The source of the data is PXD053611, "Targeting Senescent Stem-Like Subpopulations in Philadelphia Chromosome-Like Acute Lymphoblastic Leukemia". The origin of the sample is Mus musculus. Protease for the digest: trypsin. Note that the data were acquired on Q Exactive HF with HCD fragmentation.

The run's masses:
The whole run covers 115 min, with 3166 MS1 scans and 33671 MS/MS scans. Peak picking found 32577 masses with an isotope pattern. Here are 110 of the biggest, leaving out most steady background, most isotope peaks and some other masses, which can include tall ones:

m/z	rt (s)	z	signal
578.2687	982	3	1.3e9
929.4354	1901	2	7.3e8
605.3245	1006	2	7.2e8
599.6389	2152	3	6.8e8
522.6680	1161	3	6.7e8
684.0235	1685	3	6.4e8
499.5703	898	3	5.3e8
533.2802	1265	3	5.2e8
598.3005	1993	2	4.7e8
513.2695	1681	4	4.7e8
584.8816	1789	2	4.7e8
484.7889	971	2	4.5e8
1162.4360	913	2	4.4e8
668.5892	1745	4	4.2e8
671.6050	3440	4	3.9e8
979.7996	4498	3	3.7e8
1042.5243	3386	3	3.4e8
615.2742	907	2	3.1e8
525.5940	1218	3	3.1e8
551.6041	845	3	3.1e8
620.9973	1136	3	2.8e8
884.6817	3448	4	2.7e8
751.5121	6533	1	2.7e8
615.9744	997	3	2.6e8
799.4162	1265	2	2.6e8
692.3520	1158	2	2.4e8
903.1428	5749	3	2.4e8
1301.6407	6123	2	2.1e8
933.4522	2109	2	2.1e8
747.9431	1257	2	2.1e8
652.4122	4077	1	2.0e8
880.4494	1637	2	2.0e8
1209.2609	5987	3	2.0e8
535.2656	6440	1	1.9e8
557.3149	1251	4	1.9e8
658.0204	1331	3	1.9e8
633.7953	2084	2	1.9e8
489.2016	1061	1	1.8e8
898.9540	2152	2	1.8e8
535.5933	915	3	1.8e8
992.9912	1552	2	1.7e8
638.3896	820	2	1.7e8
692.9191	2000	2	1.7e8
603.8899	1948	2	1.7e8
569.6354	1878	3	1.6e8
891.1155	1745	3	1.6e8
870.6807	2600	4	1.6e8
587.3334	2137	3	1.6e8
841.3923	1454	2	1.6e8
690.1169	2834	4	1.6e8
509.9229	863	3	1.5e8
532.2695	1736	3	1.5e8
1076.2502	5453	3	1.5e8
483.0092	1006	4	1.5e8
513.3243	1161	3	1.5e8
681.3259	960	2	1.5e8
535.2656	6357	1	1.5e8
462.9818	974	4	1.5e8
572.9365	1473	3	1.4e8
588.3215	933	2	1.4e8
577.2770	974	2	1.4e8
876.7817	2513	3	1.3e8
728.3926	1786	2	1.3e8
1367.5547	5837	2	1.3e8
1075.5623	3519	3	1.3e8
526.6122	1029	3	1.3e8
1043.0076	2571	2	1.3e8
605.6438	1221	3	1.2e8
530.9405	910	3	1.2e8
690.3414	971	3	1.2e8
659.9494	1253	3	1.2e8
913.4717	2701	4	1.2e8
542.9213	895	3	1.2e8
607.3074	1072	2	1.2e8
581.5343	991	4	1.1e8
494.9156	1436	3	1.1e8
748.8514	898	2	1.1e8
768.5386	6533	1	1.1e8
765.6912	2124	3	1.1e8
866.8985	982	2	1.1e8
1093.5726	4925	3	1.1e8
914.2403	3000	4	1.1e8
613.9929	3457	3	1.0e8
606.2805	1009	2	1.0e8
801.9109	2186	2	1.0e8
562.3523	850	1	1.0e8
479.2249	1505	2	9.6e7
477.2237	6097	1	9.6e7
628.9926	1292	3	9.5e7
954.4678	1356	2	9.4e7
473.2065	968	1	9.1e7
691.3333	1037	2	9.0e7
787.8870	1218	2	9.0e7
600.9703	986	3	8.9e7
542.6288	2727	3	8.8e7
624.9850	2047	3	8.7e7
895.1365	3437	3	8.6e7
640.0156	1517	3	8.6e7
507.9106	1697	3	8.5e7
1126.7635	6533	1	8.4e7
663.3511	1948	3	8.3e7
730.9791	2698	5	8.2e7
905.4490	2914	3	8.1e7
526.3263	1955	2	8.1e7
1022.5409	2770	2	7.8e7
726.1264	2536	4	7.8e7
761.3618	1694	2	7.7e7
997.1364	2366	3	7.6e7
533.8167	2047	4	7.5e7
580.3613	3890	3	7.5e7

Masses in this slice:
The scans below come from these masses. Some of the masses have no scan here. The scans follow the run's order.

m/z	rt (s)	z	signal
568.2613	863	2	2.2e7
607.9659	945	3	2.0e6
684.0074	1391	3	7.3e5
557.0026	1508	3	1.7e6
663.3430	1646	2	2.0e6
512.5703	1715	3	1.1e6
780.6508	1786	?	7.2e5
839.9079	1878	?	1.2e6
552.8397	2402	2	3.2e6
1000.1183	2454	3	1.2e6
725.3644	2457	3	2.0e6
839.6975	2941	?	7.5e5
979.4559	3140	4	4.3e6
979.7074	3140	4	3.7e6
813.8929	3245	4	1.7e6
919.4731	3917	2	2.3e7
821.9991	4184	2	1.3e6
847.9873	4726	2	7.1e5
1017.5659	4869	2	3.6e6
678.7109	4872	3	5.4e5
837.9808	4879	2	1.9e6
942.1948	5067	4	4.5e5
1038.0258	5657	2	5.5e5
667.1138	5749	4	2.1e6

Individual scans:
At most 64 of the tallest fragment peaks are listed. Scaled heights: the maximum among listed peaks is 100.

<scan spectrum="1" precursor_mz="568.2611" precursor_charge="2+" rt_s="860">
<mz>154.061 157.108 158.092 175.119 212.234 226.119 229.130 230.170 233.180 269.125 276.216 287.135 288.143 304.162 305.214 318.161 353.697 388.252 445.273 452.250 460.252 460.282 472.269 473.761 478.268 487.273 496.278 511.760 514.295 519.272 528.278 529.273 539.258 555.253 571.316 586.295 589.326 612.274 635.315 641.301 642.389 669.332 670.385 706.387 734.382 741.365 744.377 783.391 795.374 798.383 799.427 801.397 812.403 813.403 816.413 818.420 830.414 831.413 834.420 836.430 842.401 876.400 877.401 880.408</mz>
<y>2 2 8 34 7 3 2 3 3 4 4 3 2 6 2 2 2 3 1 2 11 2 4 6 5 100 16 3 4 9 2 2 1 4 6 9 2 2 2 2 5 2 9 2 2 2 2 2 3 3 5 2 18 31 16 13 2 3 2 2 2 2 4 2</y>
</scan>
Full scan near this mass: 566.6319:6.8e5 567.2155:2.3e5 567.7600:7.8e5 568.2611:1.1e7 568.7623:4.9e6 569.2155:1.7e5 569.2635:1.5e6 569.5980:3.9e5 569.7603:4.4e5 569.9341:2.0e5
Sequence: (tmtpro)-M(ox)GS(ph)GVER [0.99]
Fragment assignments: 157.108 (y1-H2O); 158.092 (y1-NH3); 175.119 (y1); 287.135 (y2-NH3); 304.162 (y2); 305.214 (intact tag); 445.273 (b2-CH4SO); 452.250 (b1); 460.252 (y4); 519.272 (precursor-H3PO4^2); 529.273 (y5-H3PO4); 586.295 (y6-H3PO4); 612.274 (b3-CH4SO); 635.315 (b4-H3PO4); 734.382 (b5-H3PO4)

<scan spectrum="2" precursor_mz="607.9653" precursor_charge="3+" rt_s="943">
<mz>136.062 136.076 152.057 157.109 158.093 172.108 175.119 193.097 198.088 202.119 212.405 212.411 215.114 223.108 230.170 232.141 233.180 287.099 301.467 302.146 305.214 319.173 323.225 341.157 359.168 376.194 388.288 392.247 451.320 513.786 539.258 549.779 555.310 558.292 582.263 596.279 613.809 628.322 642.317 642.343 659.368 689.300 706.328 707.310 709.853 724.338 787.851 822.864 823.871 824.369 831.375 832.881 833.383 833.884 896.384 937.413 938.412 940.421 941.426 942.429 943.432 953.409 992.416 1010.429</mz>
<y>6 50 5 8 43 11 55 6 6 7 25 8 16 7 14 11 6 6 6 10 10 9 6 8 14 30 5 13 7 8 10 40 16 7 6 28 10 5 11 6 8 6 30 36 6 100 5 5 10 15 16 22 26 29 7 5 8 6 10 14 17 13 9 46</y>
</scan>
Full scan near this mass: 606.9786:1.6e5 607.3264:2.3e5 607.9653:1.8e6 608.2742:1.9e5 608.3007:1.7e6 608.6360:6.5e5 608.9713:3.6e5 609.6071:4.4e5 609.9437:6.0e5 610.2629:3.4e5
Sequence: (tmtpro)-SYSR(me)GGGDQGYGSGR [0.90]
Fragment assignments: 136.076 (immonium Y); 157.109 (y1-H2O); 158.093 (y1-NH3); 175.119 (y1); 215.114 (y2-NH3); 232.141 (y2); 287.099 (internal GGGD); 302.146 (y3-NH3); 305.214 (intact tag); 319.173 (y3); 359.168 (y4-NH3); 376.194 (y4); 392.247 (b1); 539.258 (y5); 549.779 (b8^2); 555.310 (b2); 582.263 (y12-NH3^2); 596.279 (y6); 613.809 (b9^2); 642.317 (b10^2); 642.343 (b3); 706.328 (y7-H2O); 707.310 (y7-NH3); 724.338 (y7); 896.384 (y9); 953.409 (y10); 992.416 (y11-H2O); 1010.429 (y11)

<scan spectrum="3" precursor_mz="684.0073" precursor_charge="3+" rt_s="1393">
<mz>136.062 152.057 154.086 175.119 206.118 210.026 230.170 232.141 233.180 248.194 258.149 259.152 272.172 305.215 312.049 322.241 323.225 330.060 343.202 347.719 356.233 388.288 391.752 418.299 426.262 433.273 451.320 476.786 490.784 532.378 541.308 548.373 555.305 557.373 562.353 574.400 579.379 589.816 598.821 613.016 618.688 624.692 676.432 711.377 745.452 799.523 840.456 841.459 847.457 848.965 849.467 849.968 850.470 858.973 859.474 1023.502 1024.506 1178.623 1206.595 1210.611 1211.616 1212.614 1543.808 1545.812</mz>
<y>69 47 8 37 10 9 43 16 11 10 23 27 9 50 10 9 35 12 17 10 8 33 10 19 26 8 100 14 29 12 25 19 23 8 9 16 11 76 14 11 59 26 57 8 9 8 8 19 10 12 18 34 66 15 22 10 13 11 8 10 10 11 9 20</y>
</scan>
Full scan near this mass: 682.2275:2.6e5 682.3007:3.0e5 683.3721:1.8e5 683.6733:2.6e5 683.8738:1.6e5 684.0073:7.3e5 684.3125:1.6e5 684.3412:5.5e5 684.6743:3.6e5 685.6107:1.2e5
Sequence: (tmtpro)-LRHAS(ph)EES(ph)PQK(tmtpro) [0.99]
Fragment assignments: 305.215 (intact tag); 347.719 (b3-NH3^2); 356.233 (b3^2); 391.752 (b4^2); 418.299 (b1); 426.262 (b5-H3PO4^2); 451.320 (y1); 490.784 (b6-H3PO4^2); 555.305 (b7-H3PO4^2); 557.373 (b2-NH3); 562.353 (y2-NH3); 574.400 (b2); 579.379 (y2); 676.432 (y3); 745.452 (y4-H3PO4)

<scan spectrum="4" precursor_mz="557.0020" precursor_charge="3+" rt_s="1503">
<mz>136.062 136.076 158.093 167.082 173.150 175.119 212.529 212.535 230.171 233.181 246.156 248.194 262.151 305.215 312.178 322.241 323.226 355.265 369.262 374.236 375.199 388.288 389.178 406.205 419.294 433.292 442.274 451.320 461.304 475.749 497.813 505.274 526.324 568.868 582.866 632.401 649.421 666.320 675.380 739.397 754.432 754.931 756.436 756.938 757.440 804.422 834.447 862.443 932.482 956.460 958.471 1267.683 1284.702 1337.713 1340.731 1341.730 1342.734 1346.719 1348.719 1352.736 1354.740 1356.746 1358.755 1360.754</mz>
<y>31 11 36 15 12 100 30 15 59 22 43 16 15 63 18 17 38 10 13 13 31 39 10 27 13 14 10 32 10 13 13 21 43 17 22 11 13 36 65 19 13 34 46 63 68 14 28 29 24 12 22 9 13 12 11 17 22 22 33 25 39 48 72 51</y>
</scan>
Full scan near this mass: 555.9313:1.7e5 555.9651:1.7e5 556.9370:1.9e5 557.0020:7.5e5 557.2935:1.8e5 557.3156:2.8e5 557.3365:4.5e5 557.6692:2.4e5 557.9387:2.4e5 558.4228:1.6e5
Sequence: (tmtpro)-K(tmtpro)QEGIVGSSR [0.99]
Fragment assignments: 158.093 (y1-NH3); 175.119 (y1); 262.151 (y2); 305.215 (intact tag); 369.262 (b1^2); 389.178 (y4-NH3); 406.205 (y4); 433.292 (b2^2); 497.813 (b3^2); 505.274 (y5); 526.324 (b4^2); 582.866 (b5^2); 632.401 (b6^2); 675.380 (y7); 804.422 (y8); 932.482 (y9)

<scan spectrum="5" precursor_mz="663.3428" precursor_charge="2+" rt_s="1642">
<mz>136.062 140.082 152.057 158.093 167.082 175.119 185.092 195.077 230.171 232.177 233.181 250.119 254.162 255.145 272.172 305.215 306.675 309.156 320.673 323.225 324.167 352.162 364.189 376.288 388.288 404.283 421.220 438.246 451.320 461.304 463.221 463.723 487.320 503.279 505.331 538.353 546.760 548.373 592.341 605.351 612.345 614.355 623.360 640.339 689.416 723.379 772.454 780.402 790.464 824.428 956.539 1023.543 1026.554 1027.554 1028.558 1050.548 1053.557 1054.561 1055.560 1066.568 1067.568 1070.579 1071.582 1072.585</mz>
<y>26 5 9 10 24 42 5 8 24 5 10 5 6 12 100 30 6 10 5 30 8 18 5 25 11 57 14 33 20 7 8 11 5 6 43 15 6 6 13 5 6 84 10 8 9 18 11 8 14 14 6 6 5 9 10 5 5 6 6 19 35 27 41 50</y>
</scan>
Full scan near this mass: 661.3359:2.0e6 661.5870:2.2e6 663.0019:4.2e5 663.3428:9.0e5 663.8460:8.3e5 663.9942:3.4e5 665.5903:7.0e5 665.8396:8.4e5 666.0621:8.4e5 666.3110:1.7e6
Sequence: (tmtpro)-VTPSTPS(ph)PR [0.99]
Fragment assignments: 158.093 (y1-NH3); 167.082 (internal PS-H2O); 175.119 (y1); 185.092 (internal PS); 254.162 (y2-H2O); 255.145 (y2-NH3); 272.172 (y2); 305.215 (intact tag); 376.288 (a1); 404.283 (b1); 438.246 (y4-H3PO4); 487.320 (b2-H2O); 505.331 (b2); 614.355 (precursor-H3PO4^2); 689.416 (b4); 723.379 (y7-H3PO4); 772.454 (b5-H2O); 790.464 (b5); 824.428 (y8-H3PO4); 956.539 (b7-H3PO4)

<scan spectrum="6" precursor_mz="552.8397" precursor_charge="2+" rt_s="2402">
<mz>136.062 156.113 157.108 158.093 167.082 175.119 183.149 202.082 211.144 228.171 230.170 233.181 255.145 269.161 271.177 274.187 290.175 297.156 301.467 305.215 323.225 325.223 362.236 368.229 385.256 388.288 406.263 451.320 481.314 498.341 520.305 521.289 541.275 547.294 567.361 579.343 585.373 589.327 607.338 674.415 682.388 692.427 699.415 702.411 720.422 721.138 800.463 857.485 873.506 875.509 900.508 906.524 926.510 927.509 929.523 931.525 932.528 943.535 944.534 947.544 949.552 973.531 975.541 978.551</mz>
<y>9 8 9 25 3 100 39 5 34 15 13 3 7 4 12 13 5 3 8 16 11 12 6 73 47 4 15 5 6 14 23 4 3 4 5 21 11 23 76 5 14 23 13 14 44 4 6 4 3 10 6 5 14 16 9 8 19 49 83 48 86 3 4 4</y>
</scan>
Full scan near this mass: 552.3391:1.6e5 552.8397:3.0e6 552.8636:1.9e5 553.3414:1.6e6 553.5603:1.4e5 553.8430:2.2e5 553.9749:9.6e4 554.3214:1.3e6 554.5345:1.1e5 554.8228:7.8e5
Sequence: (tmtpro)-TNSLPLR [0.99]
Fragment assignments: 157.108 (y1-H2O); 158.093 (y1-NH3); 175.119 (y1); 183.149 (internal LP-CO); 202.082 (internal NS); 211.144 (internal LP); 271.177 (y2-NH3); 305.215 (intact tag); 368.229 (y3-NH3); 385.256 (y3); 406.263 (b1); 481.314 (y4-NH3); 498.341 (y4); 520.305 (b2); 567.361 (y5-H2O); 579.343 (a3); 585.373 (y5); 589.327 (b3-H2O); 607.338 (b3); 682.388 (y6-NH3); 692.427 (a4); 699.415 (y6); 702.411 (b4-H2O); 720.422 (b4)

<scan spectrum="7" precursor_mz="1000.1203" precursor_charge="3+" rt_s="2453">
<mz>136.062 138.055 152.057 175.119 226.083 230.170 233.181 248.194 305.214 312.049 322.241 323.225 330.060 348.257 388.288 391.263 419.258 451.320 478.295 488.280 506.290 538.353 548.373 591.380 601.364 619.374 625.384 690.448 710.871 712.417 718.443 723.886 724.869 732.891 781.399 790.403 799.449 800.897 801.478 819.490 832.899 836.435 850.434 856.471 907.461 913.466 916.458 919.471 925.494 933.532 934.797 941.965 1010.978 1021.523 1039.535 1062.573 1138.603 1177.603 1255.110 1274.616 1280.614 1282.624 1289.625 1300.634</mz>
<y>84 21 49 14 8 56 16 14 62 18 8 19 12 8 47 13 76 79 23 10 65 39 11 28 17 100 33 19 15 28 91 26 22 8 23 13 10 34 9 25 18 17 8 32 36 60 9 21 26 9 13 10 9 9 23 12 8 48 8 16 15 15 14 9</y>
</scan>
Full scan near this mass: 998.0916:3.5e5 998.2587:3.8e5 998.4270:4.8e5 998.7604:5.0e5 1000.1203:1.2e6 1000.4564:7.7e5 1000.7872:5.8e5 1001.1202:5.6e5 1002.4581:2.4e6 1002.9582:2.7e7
Sequence: (tmtpro)-NSLVTGGEDDRM(ox)S(ph)VNS(ph)GSSSSK(tmtpro) [0.99]
Fragment assignments: 305.214 (intact tag); 391.263 (a1); 419.258 (b1); 451.320 (y1); 478.295 (a2); 488.280 (b2-H2O); 506.290 (b2); 538.353 (y2); 591.380 (a3); 601.364 (b3-H2O); 619.374 (b3); 625.384 (y3); 690.448 (a4); 712.417 (y4); 718.443 (b4); 724.869 (b11^2); 799.449 (y5); 801.478 (b5-H2O); 819.490 (b5); 832.899 (b13-H3PO4^2); 856.471 (y6); 925.494 (y7-H3PO4); 933.532 (b7); 1039.535 (y8-H3PO4); 1062.573 (b8); 1138.603 (y9-H3PO4); 1177.603 (b9); 1274.616 (b10-H2O)

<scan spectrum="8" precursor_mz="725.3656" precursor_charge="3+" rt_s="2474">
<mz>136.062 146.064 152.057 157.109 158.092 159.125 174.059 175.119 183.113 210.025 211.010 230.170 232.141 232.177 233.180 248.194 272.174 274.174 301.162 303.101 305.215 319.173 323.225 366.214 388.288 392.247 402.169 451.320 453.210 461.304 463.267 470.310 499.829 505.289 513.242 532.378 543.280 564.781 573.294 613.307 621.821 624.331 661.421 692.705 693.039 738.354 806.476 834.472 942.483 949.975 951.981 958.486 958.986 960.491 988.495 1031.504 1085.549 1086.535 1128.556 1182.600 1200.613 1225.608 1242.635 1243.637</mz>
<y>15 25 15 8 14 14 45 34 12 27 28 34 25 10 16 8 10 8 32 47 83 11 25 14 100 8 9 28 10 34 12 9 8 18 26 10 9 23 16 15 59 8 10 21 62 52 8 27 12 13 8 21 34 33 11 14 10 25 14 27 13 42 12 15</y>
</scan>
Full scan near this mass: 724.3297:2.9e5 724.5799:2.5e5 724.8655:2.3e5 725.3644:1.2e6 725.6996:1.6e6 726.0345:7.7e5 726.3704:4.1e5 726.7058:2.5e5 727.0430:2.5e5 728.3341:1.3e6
Sequence: (ac)-MEVK(tmtpro)PPPGRPQPDS(ph)GR [0.99]
Fragment assignments: 146.064 (a1); 157.109 (y1-H2O); 158.092 (y1-NH3); 174.059 (b1); 175.119 (y1); 232.141 (y2); 301.162 (y3-H3PO4); 303.101 (b2); 305.215 (intact tag); 402.169 (b3); 505.289 (internal PPPGR); 513.242 (y5-H3PO4); 573.294 (y11-H3PO4^2); 621.821 (y12-H3PO4^2); 661.421 (internal EVK(tmtpro)); 692.705 (precursor-H3PO4^3); 738.354 (y7-H3PO4); 806.476 (a4); 834.472 (b4); 1242.635 (y12-H3PO4); 1243.637 (y12-H3PO4 13C)

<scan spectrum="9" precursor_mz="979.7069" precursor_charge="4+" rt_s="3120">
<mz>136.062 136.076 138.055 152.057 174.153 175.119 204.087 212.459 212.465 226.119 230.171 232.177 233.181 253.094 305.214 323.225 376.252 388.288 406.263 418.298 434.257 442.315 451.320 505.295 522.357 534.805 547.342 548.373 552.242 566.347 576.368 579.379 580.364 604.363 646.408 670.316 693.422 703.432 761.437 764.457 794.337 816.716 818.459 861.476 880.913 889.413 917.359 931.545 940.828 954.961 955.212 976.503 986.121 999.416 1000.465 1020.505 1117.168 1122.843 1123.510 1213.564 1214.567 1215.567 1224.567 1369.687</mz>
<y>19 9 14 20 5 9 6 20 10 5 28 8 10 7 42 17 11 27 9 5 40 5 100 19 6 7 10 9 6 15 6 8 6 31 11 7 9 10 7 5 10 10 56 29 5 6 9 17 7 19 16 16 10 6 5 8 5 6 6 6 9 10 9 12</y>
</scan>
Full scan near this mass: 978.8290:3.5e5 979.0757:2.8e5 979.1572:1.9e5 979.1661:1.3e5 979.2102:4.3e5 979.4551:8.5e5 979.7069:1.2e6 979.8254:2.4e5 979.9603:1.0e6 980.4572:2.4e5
Sequence: (tmtpro)-EAVVDLHADDS(ph)RISEDETERNGDDGTHDK(tmtpro) via the M+2 peak [0.40]; else (tmtpro)-EAVVDLHADDSRIS(ph)EDETERNGDDGTHDK(tmtpro) via the M+2 peak [0.30]; else (tmtpro)-EAVVDLHADDS(ph)RISEDETERN(deam)GDDGTHDK(tmtpro) via the M+1 peak [0.15]
Fragment assignments for the first candidate: 253.094 (internal HD); 305.214 (intact tag); 406.263 (a1); 434.257 (b1); 451.320 (y1); 505.295 (b2); 534.805 (b7^2); 566.347 (y2); 576.368 (a3); 604.363 (b3); 703.432 (b4); 818.459 (b5); 861.476 (y5); 880.913 (y13-NH3^2); 889.413 (y13^2); 931.545 (b6); 976.503 (y6); 1369.687 (b10)

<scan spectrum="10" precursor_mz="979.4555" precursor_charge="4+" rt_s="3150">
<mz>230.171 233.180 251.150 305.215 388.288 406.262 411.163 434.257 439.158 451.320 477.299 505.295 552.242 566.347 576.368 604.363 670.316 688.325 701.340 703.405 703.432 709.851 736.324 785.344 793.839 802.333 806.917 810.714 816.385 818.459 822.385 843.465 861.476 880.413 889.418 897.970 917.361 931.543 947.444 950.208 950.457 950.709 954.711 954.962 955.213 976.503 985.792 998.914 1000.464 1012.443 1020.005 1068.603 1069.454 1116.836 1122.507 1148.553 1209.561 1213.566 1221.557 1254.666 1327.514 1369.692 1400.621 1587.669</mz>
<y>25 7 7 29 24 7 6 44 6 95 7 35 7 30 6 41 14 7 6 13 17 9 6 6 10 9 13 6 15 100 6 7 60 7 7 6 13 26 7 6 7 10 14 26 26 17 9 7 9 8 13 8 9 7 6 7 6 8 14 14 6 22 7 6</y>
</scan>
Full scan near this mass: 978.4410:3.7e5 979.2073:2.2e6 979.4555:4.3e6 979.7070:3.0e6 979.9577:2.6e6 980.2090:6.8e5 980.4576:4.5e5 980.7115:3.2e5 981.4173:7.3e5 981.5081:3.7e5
Sequence: (tmtpro)-EAVVDLHADDSRIS(ph)EDETERNGDDGTHDK(tmtpro) via the M+1 peak [0.85]; else (tmtpro)-EAVVDLHADDS(ph)RISEDETERNGDDGTHDK(tmtpro) via the M+1 peak [0.05]
Fragment assignments for the first candidate: 251.150 (internal LH); 305.215 (intact tag); 406.262 (a1); 411.163 (internal DGTH); 434.257 (b1); 439.158 (internal HADD); 451.320 (y1); 477.299 (a2); 505.295 (b2); 566.347 (y2); 576.368 (a3); 604.363 (b3); 701.340 (y10-NH3^2); 703.405 (y3); 703.432 (b4); 709.851 (y10^2); 806.917 (b12^2); 816.385 (y12-NH3^2); 818.459 (b5); 843.465 (y5-H2O); 861.476 (y5); 880.413 (y13-H2O^2); 889.418 (y13^2); 897.970 (b14-H3PO4^2); 931.543 (b6); 954.711 (precursor-H3PO4^4); 954.962 (precursor-H3PO4^4 13C); 955.213 (precursor-H3PO4^4 13C2); 976.503 (y6); 1020.005 (b16-H3PO4^2); 1068.603 (b7); 1148.553 (y8); 1254.666 (b9); 1369.692 (b10)

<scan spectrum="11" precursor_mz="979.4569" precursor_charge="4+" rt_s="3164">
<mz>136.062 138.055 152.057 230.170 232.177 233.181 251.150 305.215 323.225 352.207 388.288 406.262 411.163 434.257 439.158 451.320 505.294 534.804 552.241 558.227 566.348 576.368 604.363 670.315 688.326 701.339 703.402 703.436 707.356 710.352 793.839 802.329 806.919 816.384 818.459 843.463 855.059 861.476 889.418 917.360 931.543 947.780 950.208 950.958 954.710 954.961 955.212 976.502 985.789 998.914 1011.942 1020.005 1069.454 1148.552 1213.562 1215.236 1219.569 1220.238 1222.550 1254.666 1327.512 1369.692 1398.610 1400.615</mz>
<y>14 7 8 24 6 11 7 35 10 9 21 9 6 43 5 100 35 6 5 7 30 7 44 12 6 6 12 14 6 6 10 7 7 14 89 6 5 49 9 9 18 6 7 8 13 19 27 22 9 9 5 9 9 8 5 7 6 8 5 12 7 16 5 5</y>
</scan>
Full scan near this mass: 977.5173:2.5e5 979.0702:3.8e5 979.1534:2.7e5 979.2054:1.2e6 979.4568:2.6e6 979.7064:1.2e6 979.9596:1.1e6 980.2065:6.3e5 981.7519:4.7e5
Sequence: (tmtpro)-EAVVDLHADDSRIS(ph)EDETERNGDDGTHDK(tmtpro) via the M+1 peak [0.65]; else (tmtpro)-EAVVDLHADDSRIS(ph)EDETERN(deam)GDDGTHDK(tmtpro) [0.20]; else (tmtpro)-EAVVDLHADDS(ph)RISEDETERNGDDGTHDK(tmtpro) via the M+1 peak [0.15]
Fragment assignments for the first candidate: 251.150 (internal LH); 305.215 (intact tag); 352.207 (y3^2); 406.262 (a1); 411.163 (internal DGTH); 434.257 (b1); 439.158 (internal HADD); 451.320 (y1); 505.294 (b2); 534.804 (b7^2); 566.348 (y2); 576.368 (a3); 604.363 (b3); 701.339 (y10-NH3^2); 703.402 (y3); 703.436 (b4); 806.919 (b12^2); 816.384 (y12-NH3^2); 818.459 (b5); 843.463 (y5-H2O); 861.476 (y5); 889.418 (y13^2); 931.543 (b6); 954.710 (precursor-H3PO4^4); 954.961 (precursor-H3PO4^4 13C); 955.212 (precursor-H3PO4^4 13C2); 976.502 (y6); 1020.005 (b16-H3PO4^2); 1148.552 (y8); 1254.666 (b9); 1369.692 (b10)

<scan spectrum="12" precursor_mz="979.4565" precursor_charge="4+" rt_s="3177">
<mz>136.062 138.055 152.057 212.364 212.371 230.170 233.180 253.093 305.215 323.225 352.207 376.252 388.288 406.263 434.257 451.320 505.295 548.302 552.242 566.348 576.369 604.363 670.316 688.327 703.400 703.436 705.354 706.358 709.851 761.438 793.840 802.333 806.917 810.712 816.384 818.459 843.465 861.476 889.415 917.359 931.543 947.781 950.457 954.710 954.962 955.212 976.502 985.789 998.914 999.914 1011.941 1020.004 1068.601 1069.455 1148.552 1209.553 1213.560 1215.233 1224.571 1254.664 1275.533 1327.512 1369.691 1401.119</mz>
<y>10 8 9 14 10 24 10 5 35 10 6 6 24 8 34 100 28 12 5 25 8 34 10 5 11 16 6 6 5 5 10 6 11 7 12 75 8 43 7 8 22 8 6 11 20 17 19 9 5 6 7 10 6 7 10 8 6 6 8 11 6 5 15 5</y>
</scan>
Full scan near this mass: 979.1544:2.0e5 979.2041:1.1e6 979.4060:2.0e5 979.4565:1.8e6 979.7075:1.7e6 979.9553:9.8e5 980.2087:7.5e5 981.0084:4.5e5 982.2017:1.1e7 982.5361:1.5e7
Sequence: (tmtpro)-EAVVDLHADDSRIS(ph)EDETERNGDDGTHDK(tmtpro) via the M+1 peak [0.80]; else (tmtpro)-EAVVDLHADDS(ph)RISEDETERNGDDGTHDK(tmtpro) via the M+1 peak [0.15]
Fragment assignments for the first candidate: 253.093 (internal HD); 305.215 (intact tag); 352.207 (y3^2); 406.263 (a1); 434.257 (b1); 451.320 (y1); 505.295 (b2); 566.348 (y2); 576.369 (a3); 604.363 (b3); 703.400 (y3); 703.436 (b4); 709.851 (y10^2); 806.917 (b12^2); 816.384 (y12-NH3^2); 818.459 (b5); 843.465 (y5-H2O); 861.476 (y5); 889.415 (y13^2); 931.543 (b6); 954.710 (precursor-H3PO4^4); 954.962 (precursor-H3PO4^4 13C); 955.212 (precursor-H3PO4^4 13C2); 976.502 (y6); 1020.004 (b16-H3PO4^2); 1068.601 (b7); 1148.552 (y8); 1254.664 (b9); 1369.691 (b10)

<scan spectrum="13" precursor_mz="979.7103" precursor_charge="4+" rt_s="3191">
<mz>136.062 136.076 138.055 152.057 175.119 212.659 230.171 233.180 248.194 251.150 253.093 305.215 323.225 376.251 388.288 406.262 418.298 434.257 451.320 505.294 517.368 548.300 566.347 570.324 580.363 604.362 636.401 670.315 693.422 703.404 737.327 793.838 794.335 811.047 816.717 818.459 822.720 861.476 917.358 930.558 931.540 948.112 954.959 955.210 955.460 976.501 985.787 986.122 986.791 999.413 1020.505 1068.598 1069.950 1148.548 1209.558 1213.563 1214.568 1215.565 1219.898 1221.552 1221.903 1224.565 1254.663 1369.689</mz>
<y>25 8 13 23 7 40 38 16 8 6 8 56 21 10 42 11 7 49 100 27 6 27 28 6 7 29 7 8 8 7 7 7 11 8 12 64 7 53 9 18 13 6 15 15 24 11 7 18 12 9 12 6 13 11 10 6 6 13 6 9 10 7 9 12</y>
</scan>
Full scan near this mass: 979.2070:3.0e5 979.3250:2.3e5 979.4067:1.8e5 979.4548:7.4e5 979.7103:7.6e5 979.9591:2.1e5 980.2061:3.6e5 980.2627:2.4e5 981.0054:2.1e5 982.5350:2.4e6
Sequence: (tmtpro)-EAVVDLHADDS(ph)RISEDETERNGDDGTHDK(tmtpro) via the M+2 peak [0.40]; else (tmtpro)-EAVVDLHADDSRIS(ph)EDETERNGDDGTHDK(tmtpro) via the M+2 peak [0.25]; else (tmtpro)-EAVVDLHADDS(ph)RISEDETERN(deam)GDDGTHDK(tmtpro) via the M+1 peak [0.25]; else (tmtpro)-EAVVDLHADDSRISEDET(ph)ERNGDDGTHDK(tmtpro) via the M+2 peak [0.10]
Fragment assignments for the first candidate: 305.215 (intact tag); 406.262 (a1); 434.257 (b1); 451.320 (y1); 505.294 (b2); 566.347 (y2); 570.324 (b8^2); 604.362 (b3); 703.404 (y3); 818.459 (b5); 861.476 (y5); 931.540 (b6); 976.501 (y6); 1068.598 (b7); 1148.548 (y8); 1254.663 (b9); 1369.689 (b10)

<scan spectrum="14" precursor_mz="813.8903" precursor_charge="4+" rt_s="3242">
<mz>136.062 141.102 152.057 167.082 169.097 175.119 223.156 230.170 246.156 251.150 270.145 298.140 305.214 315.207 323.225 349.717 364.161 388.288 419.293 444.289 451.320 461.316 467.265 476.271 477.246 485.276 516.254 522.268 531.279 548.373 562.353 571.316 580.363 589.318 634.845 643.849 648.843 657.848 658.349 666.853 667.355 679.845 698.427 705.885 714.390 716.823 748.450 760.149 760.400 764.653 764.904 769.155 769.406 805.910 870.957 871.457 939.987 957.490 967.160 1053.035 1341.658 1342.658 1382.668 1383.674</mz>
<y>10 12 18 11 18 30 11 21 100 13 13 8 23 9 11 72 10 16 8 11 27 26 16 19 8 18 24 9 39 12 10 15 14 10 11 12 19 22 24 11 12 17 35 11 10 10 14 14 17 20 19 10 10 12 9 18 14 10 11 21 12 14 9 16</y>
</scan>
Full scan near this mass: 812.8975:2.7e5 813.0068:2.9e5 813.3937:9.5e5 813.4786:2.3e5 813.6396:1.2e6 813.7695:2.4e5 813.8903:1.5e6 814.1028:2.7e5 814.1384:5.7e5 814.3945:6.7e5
Sequence: (tmtpro)-RPAS(ph)PSSPEHLPAT(ph)PAESPAQRFEAR via the M+2 peak [0.60]; else (tmtpro)-RPAS(ph)PSS(ph)PEHLPATPAESPAQRFEAR via the M+2 peak [0.20]; else (tmtpro)-RPAS(ph)PS(ph)SPEHLPATPAESPAQRFEAR via the M+2 peak [0.05]
Fragment assignments for the first candidate: 175.119 (y1); 246.156 (y2); 298.140 (internal PAE); 305.214 (intact tag); 315.207 (b3^2); 349.717 (b4-H3PO4^2); 364.161 (internal PEH); 461.316 (b1); 477.246 (internal PEHL); 485.276 (b7-H3PO4^2); 522.268 (y4); 531.279 (y9^2); 666.853 (b10-H3PO4^2); 667.355 (b10-H3PO4^2 13C); 679.845 (y12^2); 698.427 (b4-H3PO4); 957.490 (y8-NH3); 1341.658 (y12-NH3); 1342.658 (y12-NH3 13C)

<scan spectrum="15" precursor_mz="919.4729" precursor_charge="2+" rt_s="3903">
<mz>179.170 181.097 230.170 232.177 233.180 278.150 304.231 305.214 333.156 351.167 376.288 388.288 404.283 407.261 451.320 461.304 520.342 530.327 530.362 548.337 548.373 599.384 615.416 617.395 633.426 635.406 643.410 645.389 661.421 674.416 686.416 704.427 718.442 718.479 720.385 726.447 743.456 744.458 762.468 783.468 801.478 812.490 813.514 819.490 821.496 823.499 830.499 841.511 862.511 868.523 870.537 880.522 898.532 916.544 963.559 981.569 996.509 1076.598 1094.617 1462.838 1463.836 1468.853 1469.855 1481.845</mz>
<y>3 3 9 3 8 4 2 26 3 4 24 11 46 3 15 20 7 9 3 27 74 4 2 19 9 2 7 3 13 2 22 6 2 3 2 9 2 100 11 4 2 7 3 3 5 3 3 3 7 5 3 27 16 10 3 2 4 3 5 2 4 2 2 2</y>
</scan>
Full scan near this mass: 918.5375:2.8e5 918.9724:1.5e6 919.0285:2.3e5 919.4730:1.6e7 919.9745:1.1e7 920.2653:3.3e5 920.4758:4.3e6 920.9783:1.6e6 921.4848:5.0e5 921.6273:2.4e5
Sequence: (tmtpro)-VGSLT(ph)PPSS(ph)PK(tmtpro) [0.65]; else (tmtpro)-VGSLT(ph)PPS(ph)SPK(tmtpro) [0.35]
Fragment assignments for the first candidate: 305.214 (intact tag); 376.288 (a1); 404.283 (b1); 451.320 (y1); 461.304 (b2); 520.342 (a3); 530.327 (b3-H2O); 530.362 (y2-H2O); 548.337 (b3); 548.373 (y2); 617.395 (y3-H3PO4); 633.426 (a4); 643.410 (b4-H2O); 661.421 (b4); 704.427 (y4-H3PO4); 744.458 (b5-H3PO4); 801.478 (y5-H3PO4); 841.511 (b6-H3PO4); 898.532 (y6-H3PO4); 996.509 (y6)

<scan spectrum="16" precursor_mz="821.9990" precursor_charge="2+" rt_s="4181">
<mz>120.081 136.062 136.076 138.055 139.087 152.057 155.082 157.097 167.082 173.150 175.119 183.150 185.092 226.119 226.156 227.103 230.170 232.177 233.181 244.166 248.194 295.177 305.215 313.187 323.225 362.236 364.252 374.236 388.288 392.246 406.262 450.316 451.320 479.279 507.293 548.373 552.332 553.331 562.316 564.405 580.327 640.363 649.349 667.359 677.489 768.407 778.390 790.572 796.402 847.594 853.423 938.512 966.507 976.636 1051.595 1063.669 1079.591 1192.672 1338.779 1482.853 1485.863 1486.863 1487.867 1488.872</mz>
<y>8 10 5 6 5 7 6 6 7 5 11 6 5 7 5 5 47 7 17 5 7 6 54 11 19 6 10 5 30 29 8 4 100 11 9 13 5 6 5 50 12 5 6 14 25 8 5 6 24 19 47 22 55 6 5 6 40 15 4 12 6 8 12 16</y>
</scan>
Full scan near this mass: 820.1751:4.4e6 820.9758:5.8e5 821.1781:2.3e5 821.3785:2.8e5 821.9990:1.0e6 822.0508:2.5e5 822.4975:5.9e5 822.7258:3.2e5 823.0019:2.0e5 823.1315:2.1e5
Sequence: (tmtpro)-SSTSEGLLLK(tmtpro) [0.99]
Fragment assignments: 305.215 (intact tag); 364.252 (a1); 392.246 (b1); 451.320 (y1); 479.279 (b2); 552.332 (a3); 562.316 (b3-H2O); 564.405 (y2); 580.327 (b3); 649.349 (b4-H2O); 667.359 (b4); 677.489 (y3); 768.407 (a5); 778.390 (b5-H2O); 790.572 (y4); 796.402 (b5); 847.594 (y5); 853.423 (b6); 938.512 (a7); 966.507 (b7); 976.636 (y6); 1051.595 (a8); 1063.669 (y7); 1079.591 (b8); 1192.672 (b9)

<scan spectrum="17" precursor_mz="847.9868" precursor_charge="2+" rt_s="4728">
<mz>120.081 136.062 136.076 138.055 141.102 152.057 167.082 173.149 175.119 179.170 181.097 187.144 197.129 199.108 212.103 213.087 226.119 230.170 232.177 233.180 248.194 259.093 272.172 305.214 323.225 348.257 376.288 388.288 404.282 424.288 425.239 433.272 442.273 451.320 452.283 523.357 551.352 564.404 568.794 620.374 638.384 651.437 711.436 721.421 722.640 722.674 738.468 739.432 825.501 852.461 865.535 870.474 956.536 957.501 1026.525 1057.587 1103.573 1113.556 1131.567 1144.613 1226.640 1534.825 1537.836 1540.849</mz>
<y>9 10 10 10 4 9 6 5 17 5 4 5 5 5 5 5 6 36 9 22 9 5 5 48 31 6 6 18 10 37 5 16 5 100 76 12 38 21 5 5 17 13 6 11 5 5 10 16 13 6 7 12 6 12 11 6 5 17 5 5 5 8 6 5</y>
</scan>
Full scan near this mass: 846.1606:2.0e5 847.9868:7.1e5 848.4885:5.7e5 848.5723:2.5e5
Sequence: (tmtpro)-FVSTMSSSIK(tmtpro) [0.99]
Fragment assignments: 120.081 (immonium F); 305.214 (intact tag); 424.288 (a1); 451.320 (y1); 452.283 (b1); 523.357 (a2); 551.352 (b2); 564.404 (y2); 620.374 (b3-H2O); 638.384 (b3); 651.437 (y3); 711.436 (a4); 721.421 (b4-H2O); 738.468 (y4); 739.432 (b4); 825.501 (y5); 852.461 (b5-H2O); 870.474 (b5); 956.536 (y6); 957.501 (b6); 1026.525 (b7-H2O); 1057.587 (y7); 1103.573 (a8); 1113.556 (b8-H2O); 1131.567 (b8); 1144.613 (y8); 1226.640 (b9-H2O)

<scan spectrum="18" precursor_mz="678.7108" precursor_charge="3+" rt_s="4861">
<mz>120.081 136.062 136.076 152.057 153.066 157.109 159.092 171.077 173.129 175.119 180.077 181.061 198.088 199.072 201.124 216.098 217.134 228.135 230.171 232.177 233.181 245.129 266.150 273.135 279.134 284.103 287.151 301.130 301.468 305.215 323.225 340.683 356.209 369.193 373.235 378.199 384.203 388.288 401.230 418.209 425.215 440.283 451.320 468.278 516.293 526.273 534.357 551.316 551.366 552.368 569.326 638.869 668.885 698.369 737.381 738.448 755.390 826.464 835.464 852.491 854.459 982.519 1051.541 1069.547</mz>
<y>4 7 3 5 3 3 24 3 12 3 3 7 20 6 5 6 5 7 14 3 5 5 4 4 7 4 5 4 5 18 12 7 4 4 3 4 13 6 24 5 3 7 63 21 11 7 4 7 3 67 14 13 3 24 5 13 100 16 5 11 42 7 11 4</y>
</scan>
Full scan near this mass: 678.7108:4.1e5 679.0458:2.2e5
Sequence: (tmtpro)-YTEGVQSLNWTK(tmtpro) [0.99]
Fragment assignments: 136.076 (immonium Y); 159.092 (immonium W); 173.129 (internal SL-CO); 198.088 (internal QS-H2O); 201.124 (internal SL); 216.098 (internal QS); 228.135 (internal VQ); 273.135 (internal NW-CO); 301.130 (internal NW); 305.215 (intact tag); 440.283 (a1); 451.320 (y1); 468.278 (b1); 534.357 (y2-H2O); 551.316 (b2-H2O); 552.368 (y2); 569.326 (b2); 668.885 (y9^2); 698.369 (b3); 737.381 (b4-H2O); 738.448 (y3); 755.390 (b4); 826.464 (a5); 835.464 (y4-NH3); 852.491 (y4); 854.459 (b5); 982.519 (b6); 1051.541 (b7-H2O); 1069.547 (b7)

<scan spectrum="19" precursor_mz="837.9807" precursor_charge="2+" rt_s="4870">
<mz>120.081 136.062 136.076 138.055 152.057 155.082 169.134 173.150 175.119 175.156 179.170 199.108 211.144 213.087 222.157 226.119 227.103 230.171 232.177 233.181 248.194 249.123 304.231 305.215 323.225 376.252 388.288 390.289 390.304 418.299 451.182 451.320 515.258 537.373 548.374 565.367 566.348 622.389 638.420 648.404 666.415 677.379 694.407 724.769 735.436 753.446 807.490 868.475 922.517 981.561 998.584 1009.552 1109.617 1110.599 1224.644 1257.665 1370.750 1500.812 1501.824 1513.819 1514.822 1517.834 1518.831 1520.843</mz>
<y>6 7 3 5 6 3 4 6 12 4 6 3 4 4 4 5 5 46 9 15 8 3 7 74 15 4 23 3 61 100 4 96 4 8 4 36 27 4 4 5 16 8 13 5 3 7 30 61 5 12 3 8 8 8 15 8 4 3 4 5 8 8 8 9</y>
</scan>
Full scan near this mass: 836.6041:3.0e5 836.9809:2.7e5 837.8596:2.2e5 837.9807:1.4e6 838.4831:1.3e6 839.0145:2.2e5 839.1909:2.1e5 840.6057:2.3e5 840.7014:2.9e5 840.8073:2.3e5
Sequence: (tmtpro)-LFTSDLQDK(tmtpro) [0.99]
Fragment assignments: 120.081 (immonium F); 249.123 (internal FT); 305.215 (intact tag); 390.304 (a1); 418.299 (b1); 451.182 (internal FTSD); 451.320 (y1); 537.373 (a2); 565.367 (b2); 566.348 (y2); 638.420 (a3); 648.404 (b3-H2O); 666.415 (b3); 677.379 (y3-NH3); 694.407 (y3); 735.436 (b4-H2O); 753.446 (b4); 807.490 (y4); 868.475 (b5); 922.517 (y5); 981.561 (b6); 1009.552 (y6); 1109.617 (b7); 1110.599 (y7); 1224.644 (b8); 1257.665 (y8)

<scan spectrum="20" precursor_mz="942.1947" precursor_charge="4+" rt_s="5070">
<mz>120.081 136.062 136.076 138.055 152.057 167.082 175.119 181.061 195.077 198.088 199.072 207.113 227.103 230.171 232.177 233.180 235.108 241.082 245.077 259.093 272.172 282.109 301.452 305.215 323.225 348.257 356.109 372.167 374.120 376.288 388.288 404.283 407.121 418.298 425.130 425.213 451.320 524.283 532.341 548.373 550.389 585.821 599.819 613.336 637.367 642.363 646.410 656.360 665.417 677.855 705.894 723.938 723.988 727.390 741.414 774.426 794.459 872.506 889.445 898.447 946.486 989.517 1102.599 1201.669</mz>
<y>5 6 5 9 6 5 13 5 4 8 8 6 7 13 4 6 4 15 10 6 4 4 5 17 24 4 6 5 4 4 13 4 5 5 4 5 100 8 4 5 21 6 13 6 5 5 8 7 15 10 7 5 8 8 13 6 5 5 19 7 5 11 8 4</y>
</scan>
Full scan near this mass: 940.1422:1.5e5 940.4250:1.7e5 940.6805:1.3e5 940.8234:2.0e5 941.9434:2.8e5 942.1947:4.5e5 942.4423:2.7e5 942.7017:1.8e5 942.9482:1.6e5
Sequence: (tmtpro)-GNHVIRDEEVSS(ph)ADIS(ph)SSSEVISQHLVSYR via the M+1 peak [0.15]; else (tmtpro)-GNHVIRDEEVSS(ph)ADISS(ph)SSEVISQHLVSYR via the M+1 peak [0.10]; else (tmtpro)-GNHVIRDEEVSS(ph)ADISSS(ph)SEVISQHLVSYR via the M+1 peak [0.10]; else (tmtpro)-GNHVIRDEEVSS(ph)ADISSSS(ph)EVISQHLVSYR via the M+1 peak [0.10]
Fragment assignments for the first candidate: 136.076 (immonium Y); 175.119 (y1); 305.215 (intact tag); 425.213 (y3); 524.283 (y4); 613.336 (b3); 637.367 (y5); 677.855 (b9^2); 727.390 (b10^2); 774.426 (y6); 898.447 (b14-H3PO4^2); 989.517 (y8); 1102.599 (y9); 1201.669 (y10)

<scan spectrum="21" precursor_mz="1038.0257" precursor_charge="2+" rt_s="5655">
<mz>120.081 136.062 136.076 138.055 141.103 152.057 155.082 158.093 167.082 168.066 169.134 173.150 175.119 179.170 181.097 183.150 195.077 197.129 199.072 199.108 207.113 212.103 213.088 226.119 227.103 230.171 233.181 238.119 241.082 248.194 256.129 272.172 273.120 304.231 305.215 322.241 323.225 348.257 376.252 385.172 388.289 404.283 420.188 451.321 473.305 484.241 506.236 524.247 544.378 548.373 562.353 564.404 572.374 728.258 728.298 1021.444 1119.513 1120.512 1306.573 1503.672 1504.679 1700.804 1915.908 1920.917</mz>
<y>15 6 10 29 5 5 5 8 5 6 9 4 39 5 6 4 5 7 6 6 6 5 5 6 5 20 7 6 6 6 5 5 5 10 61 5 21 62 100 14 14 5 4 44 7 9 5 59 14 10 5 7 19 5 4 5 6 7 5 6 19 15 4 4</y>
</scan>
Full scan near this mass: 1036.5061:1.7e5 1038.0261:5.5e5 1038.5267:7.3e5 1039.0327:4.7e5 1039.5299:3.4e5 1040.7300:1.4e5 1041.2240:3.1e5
Sequence: (tmtpro)-APVPTGEVYFADSFDR [0.90]
Fragment assignments: 120.081 (immonium F); 136.076 (immonium Y); 158.093 (y1-NH3); 169.134 (internal PV-CO); 175.119 (y1); 181.097 (internal PT-H2O); 197.129 (internal PV); 199.108 (internal PT); 238.119 (internal PTG-H2O); 256.129 (internal PTG); 273.120 (y2-NH3); 305.215 (intact tag); 348.257 (a1); 376.252 (b1); 385.172 (internal PTGE); 420.188 (y3-NH3); 473.305 (b2); 484.241 (internal PTGEV); 506.236 (y4-H2O); 524.247 (y4); 544.378 (a3); 572.374 (b3); 1119.513 (y9); 1120.512 (y9 13C); 1503.672 (y13)

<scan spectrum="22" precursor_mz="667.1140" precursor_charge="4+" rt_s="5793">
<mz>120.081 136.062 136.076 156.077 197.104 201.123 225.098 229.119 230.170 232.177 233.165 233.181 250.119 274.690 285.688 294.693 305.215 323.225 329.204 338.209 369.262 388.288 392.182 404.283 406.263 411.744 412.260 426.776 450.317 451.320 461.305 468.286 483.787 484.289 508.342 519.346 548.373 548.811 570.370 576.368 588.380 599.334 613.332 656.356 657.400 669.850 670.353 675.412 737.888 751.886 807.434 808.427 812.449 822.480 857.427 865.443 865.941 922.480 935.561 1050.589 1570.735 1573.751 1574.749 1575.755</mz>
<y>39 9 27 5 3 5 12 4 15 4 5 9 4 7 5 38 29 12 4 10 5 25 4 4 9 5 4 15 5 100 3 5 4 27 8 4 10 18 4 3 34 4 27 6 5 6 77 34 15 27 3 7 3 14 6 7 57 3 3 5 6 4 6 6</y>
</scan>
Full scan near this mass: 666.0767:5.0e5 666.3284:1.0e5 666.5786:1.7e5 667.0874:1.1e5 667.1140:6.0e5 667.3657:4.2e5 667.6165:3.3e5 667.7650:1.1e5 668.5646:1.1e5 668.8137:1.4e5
Sequence: (tmtpro)-K(tmtpro)DDEENYLDLFSHK(tmtpro) [0.99]
Fragment assignments: 120.081 (immonium F); 136.076 (immonium Y); 197.104 (internal SH-CO); 201.123 (internal LD-CO); 225.098 (internal SH); 229.119 (internal LD); 294.693 (y2^2); 305.215 (intact tag); 329.204 (y3-H2O^2); 338.209 (y3^2); 369.262 (b1^2); 392.182 (internal YLD); 411.744 (y4^2); 426.776 (b2^2); 451.320 (y1); 468.286 (y5^2); 484.289 (b3^2); 548.811 (b4^2); 570.370 (y2-H2O); 588.380 (y2); 613.332 (b5^2); 657.400 (y3-H2O); 670.353 (b6^2); 675.412 (y3); 751.886 (b7^2); 808.427 (b8^2); 822.480 (y4); 857.427 (b9-NH3^2); 865.941 (b9^2); 922.480 (b10^2); 935.561 (y5); 1050.589 (y6)

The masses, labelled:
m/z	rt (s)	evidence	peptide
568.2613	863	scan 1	(tmtpro)-M(ox)GS(ph)GVER
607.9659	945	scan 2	(tmtpro)-SYSR(me)GGGDQGYGSGR
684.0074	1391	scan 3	(tmtpro)-LRHAS(ph)EES(ph)PQK(tmtpro)
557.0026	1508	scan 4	(tmtpro)-K(tmtpro)QEGIVGSSR
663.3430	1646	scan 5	(tmtpro)-VTPSTPS(ph)PR
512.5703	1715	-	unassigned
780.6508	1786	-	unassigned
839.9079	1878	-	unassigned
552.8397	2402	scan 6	(tmtpro)-TNSLPLR
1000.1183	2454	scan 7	(tmtpro)-NSLVTGGEDDRM(ox)S(ph)VNS(ph)GSSSSK(tmtpro)
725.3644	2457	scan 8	(ac)-MEVK(tmtpro)PPPGRPQPDS(ph)GR
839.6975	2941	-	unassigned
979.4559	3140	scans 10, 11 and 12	(tmtpro)-EAVVDLHADDSRIS(ph)EDETERNGDDGTHDK(tmtpro) via the M+1 peak (site uncertain)
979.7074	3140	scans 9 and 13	(tmtpro)-EAVVDLHADDS(ph)RISEDETERNGDDGTHDK(tmtpro) via the M+2 peak (modification uncertain)
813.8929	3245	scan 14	(tmtpro)-RPAS(ph)PSSPEHLPAT(ph)PAESPAQRFEAR via the M+2 peak (site uncertain)
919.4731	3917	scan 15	(tmtpro)-VGSLT(ph)PPSS(ph)PK(tmtpro) (site uncertain)
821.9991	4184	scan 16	(tmtpro)-SSTSEGLLLK(tmtpro)
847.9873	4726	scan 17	(tmtpro)-FVSTMSSSIK(tmtpro)
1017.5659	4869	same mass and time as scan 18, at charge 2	(tmtpro)-YTEGVQSLNWTK(tmtpro)
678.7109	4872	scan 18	(tmtpro)-YTEGVQSLNWTK(tmtpro)
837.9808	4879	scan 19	(tmtpro)-LFTSDLQDK(tmtpro)
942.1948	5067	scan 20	(tmtpro)-GNHVIRDEEVSS(ph)ADIS(ph)SSSEVISQHLVSYR via the M+1 peak (only a guess)
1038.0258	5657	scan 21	(tmtpro)-APVPTGEVYFADSFDR
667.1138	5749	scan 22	(tmtpro)-K(tmtpro)DDEENYLDLFSHK(tmtpro)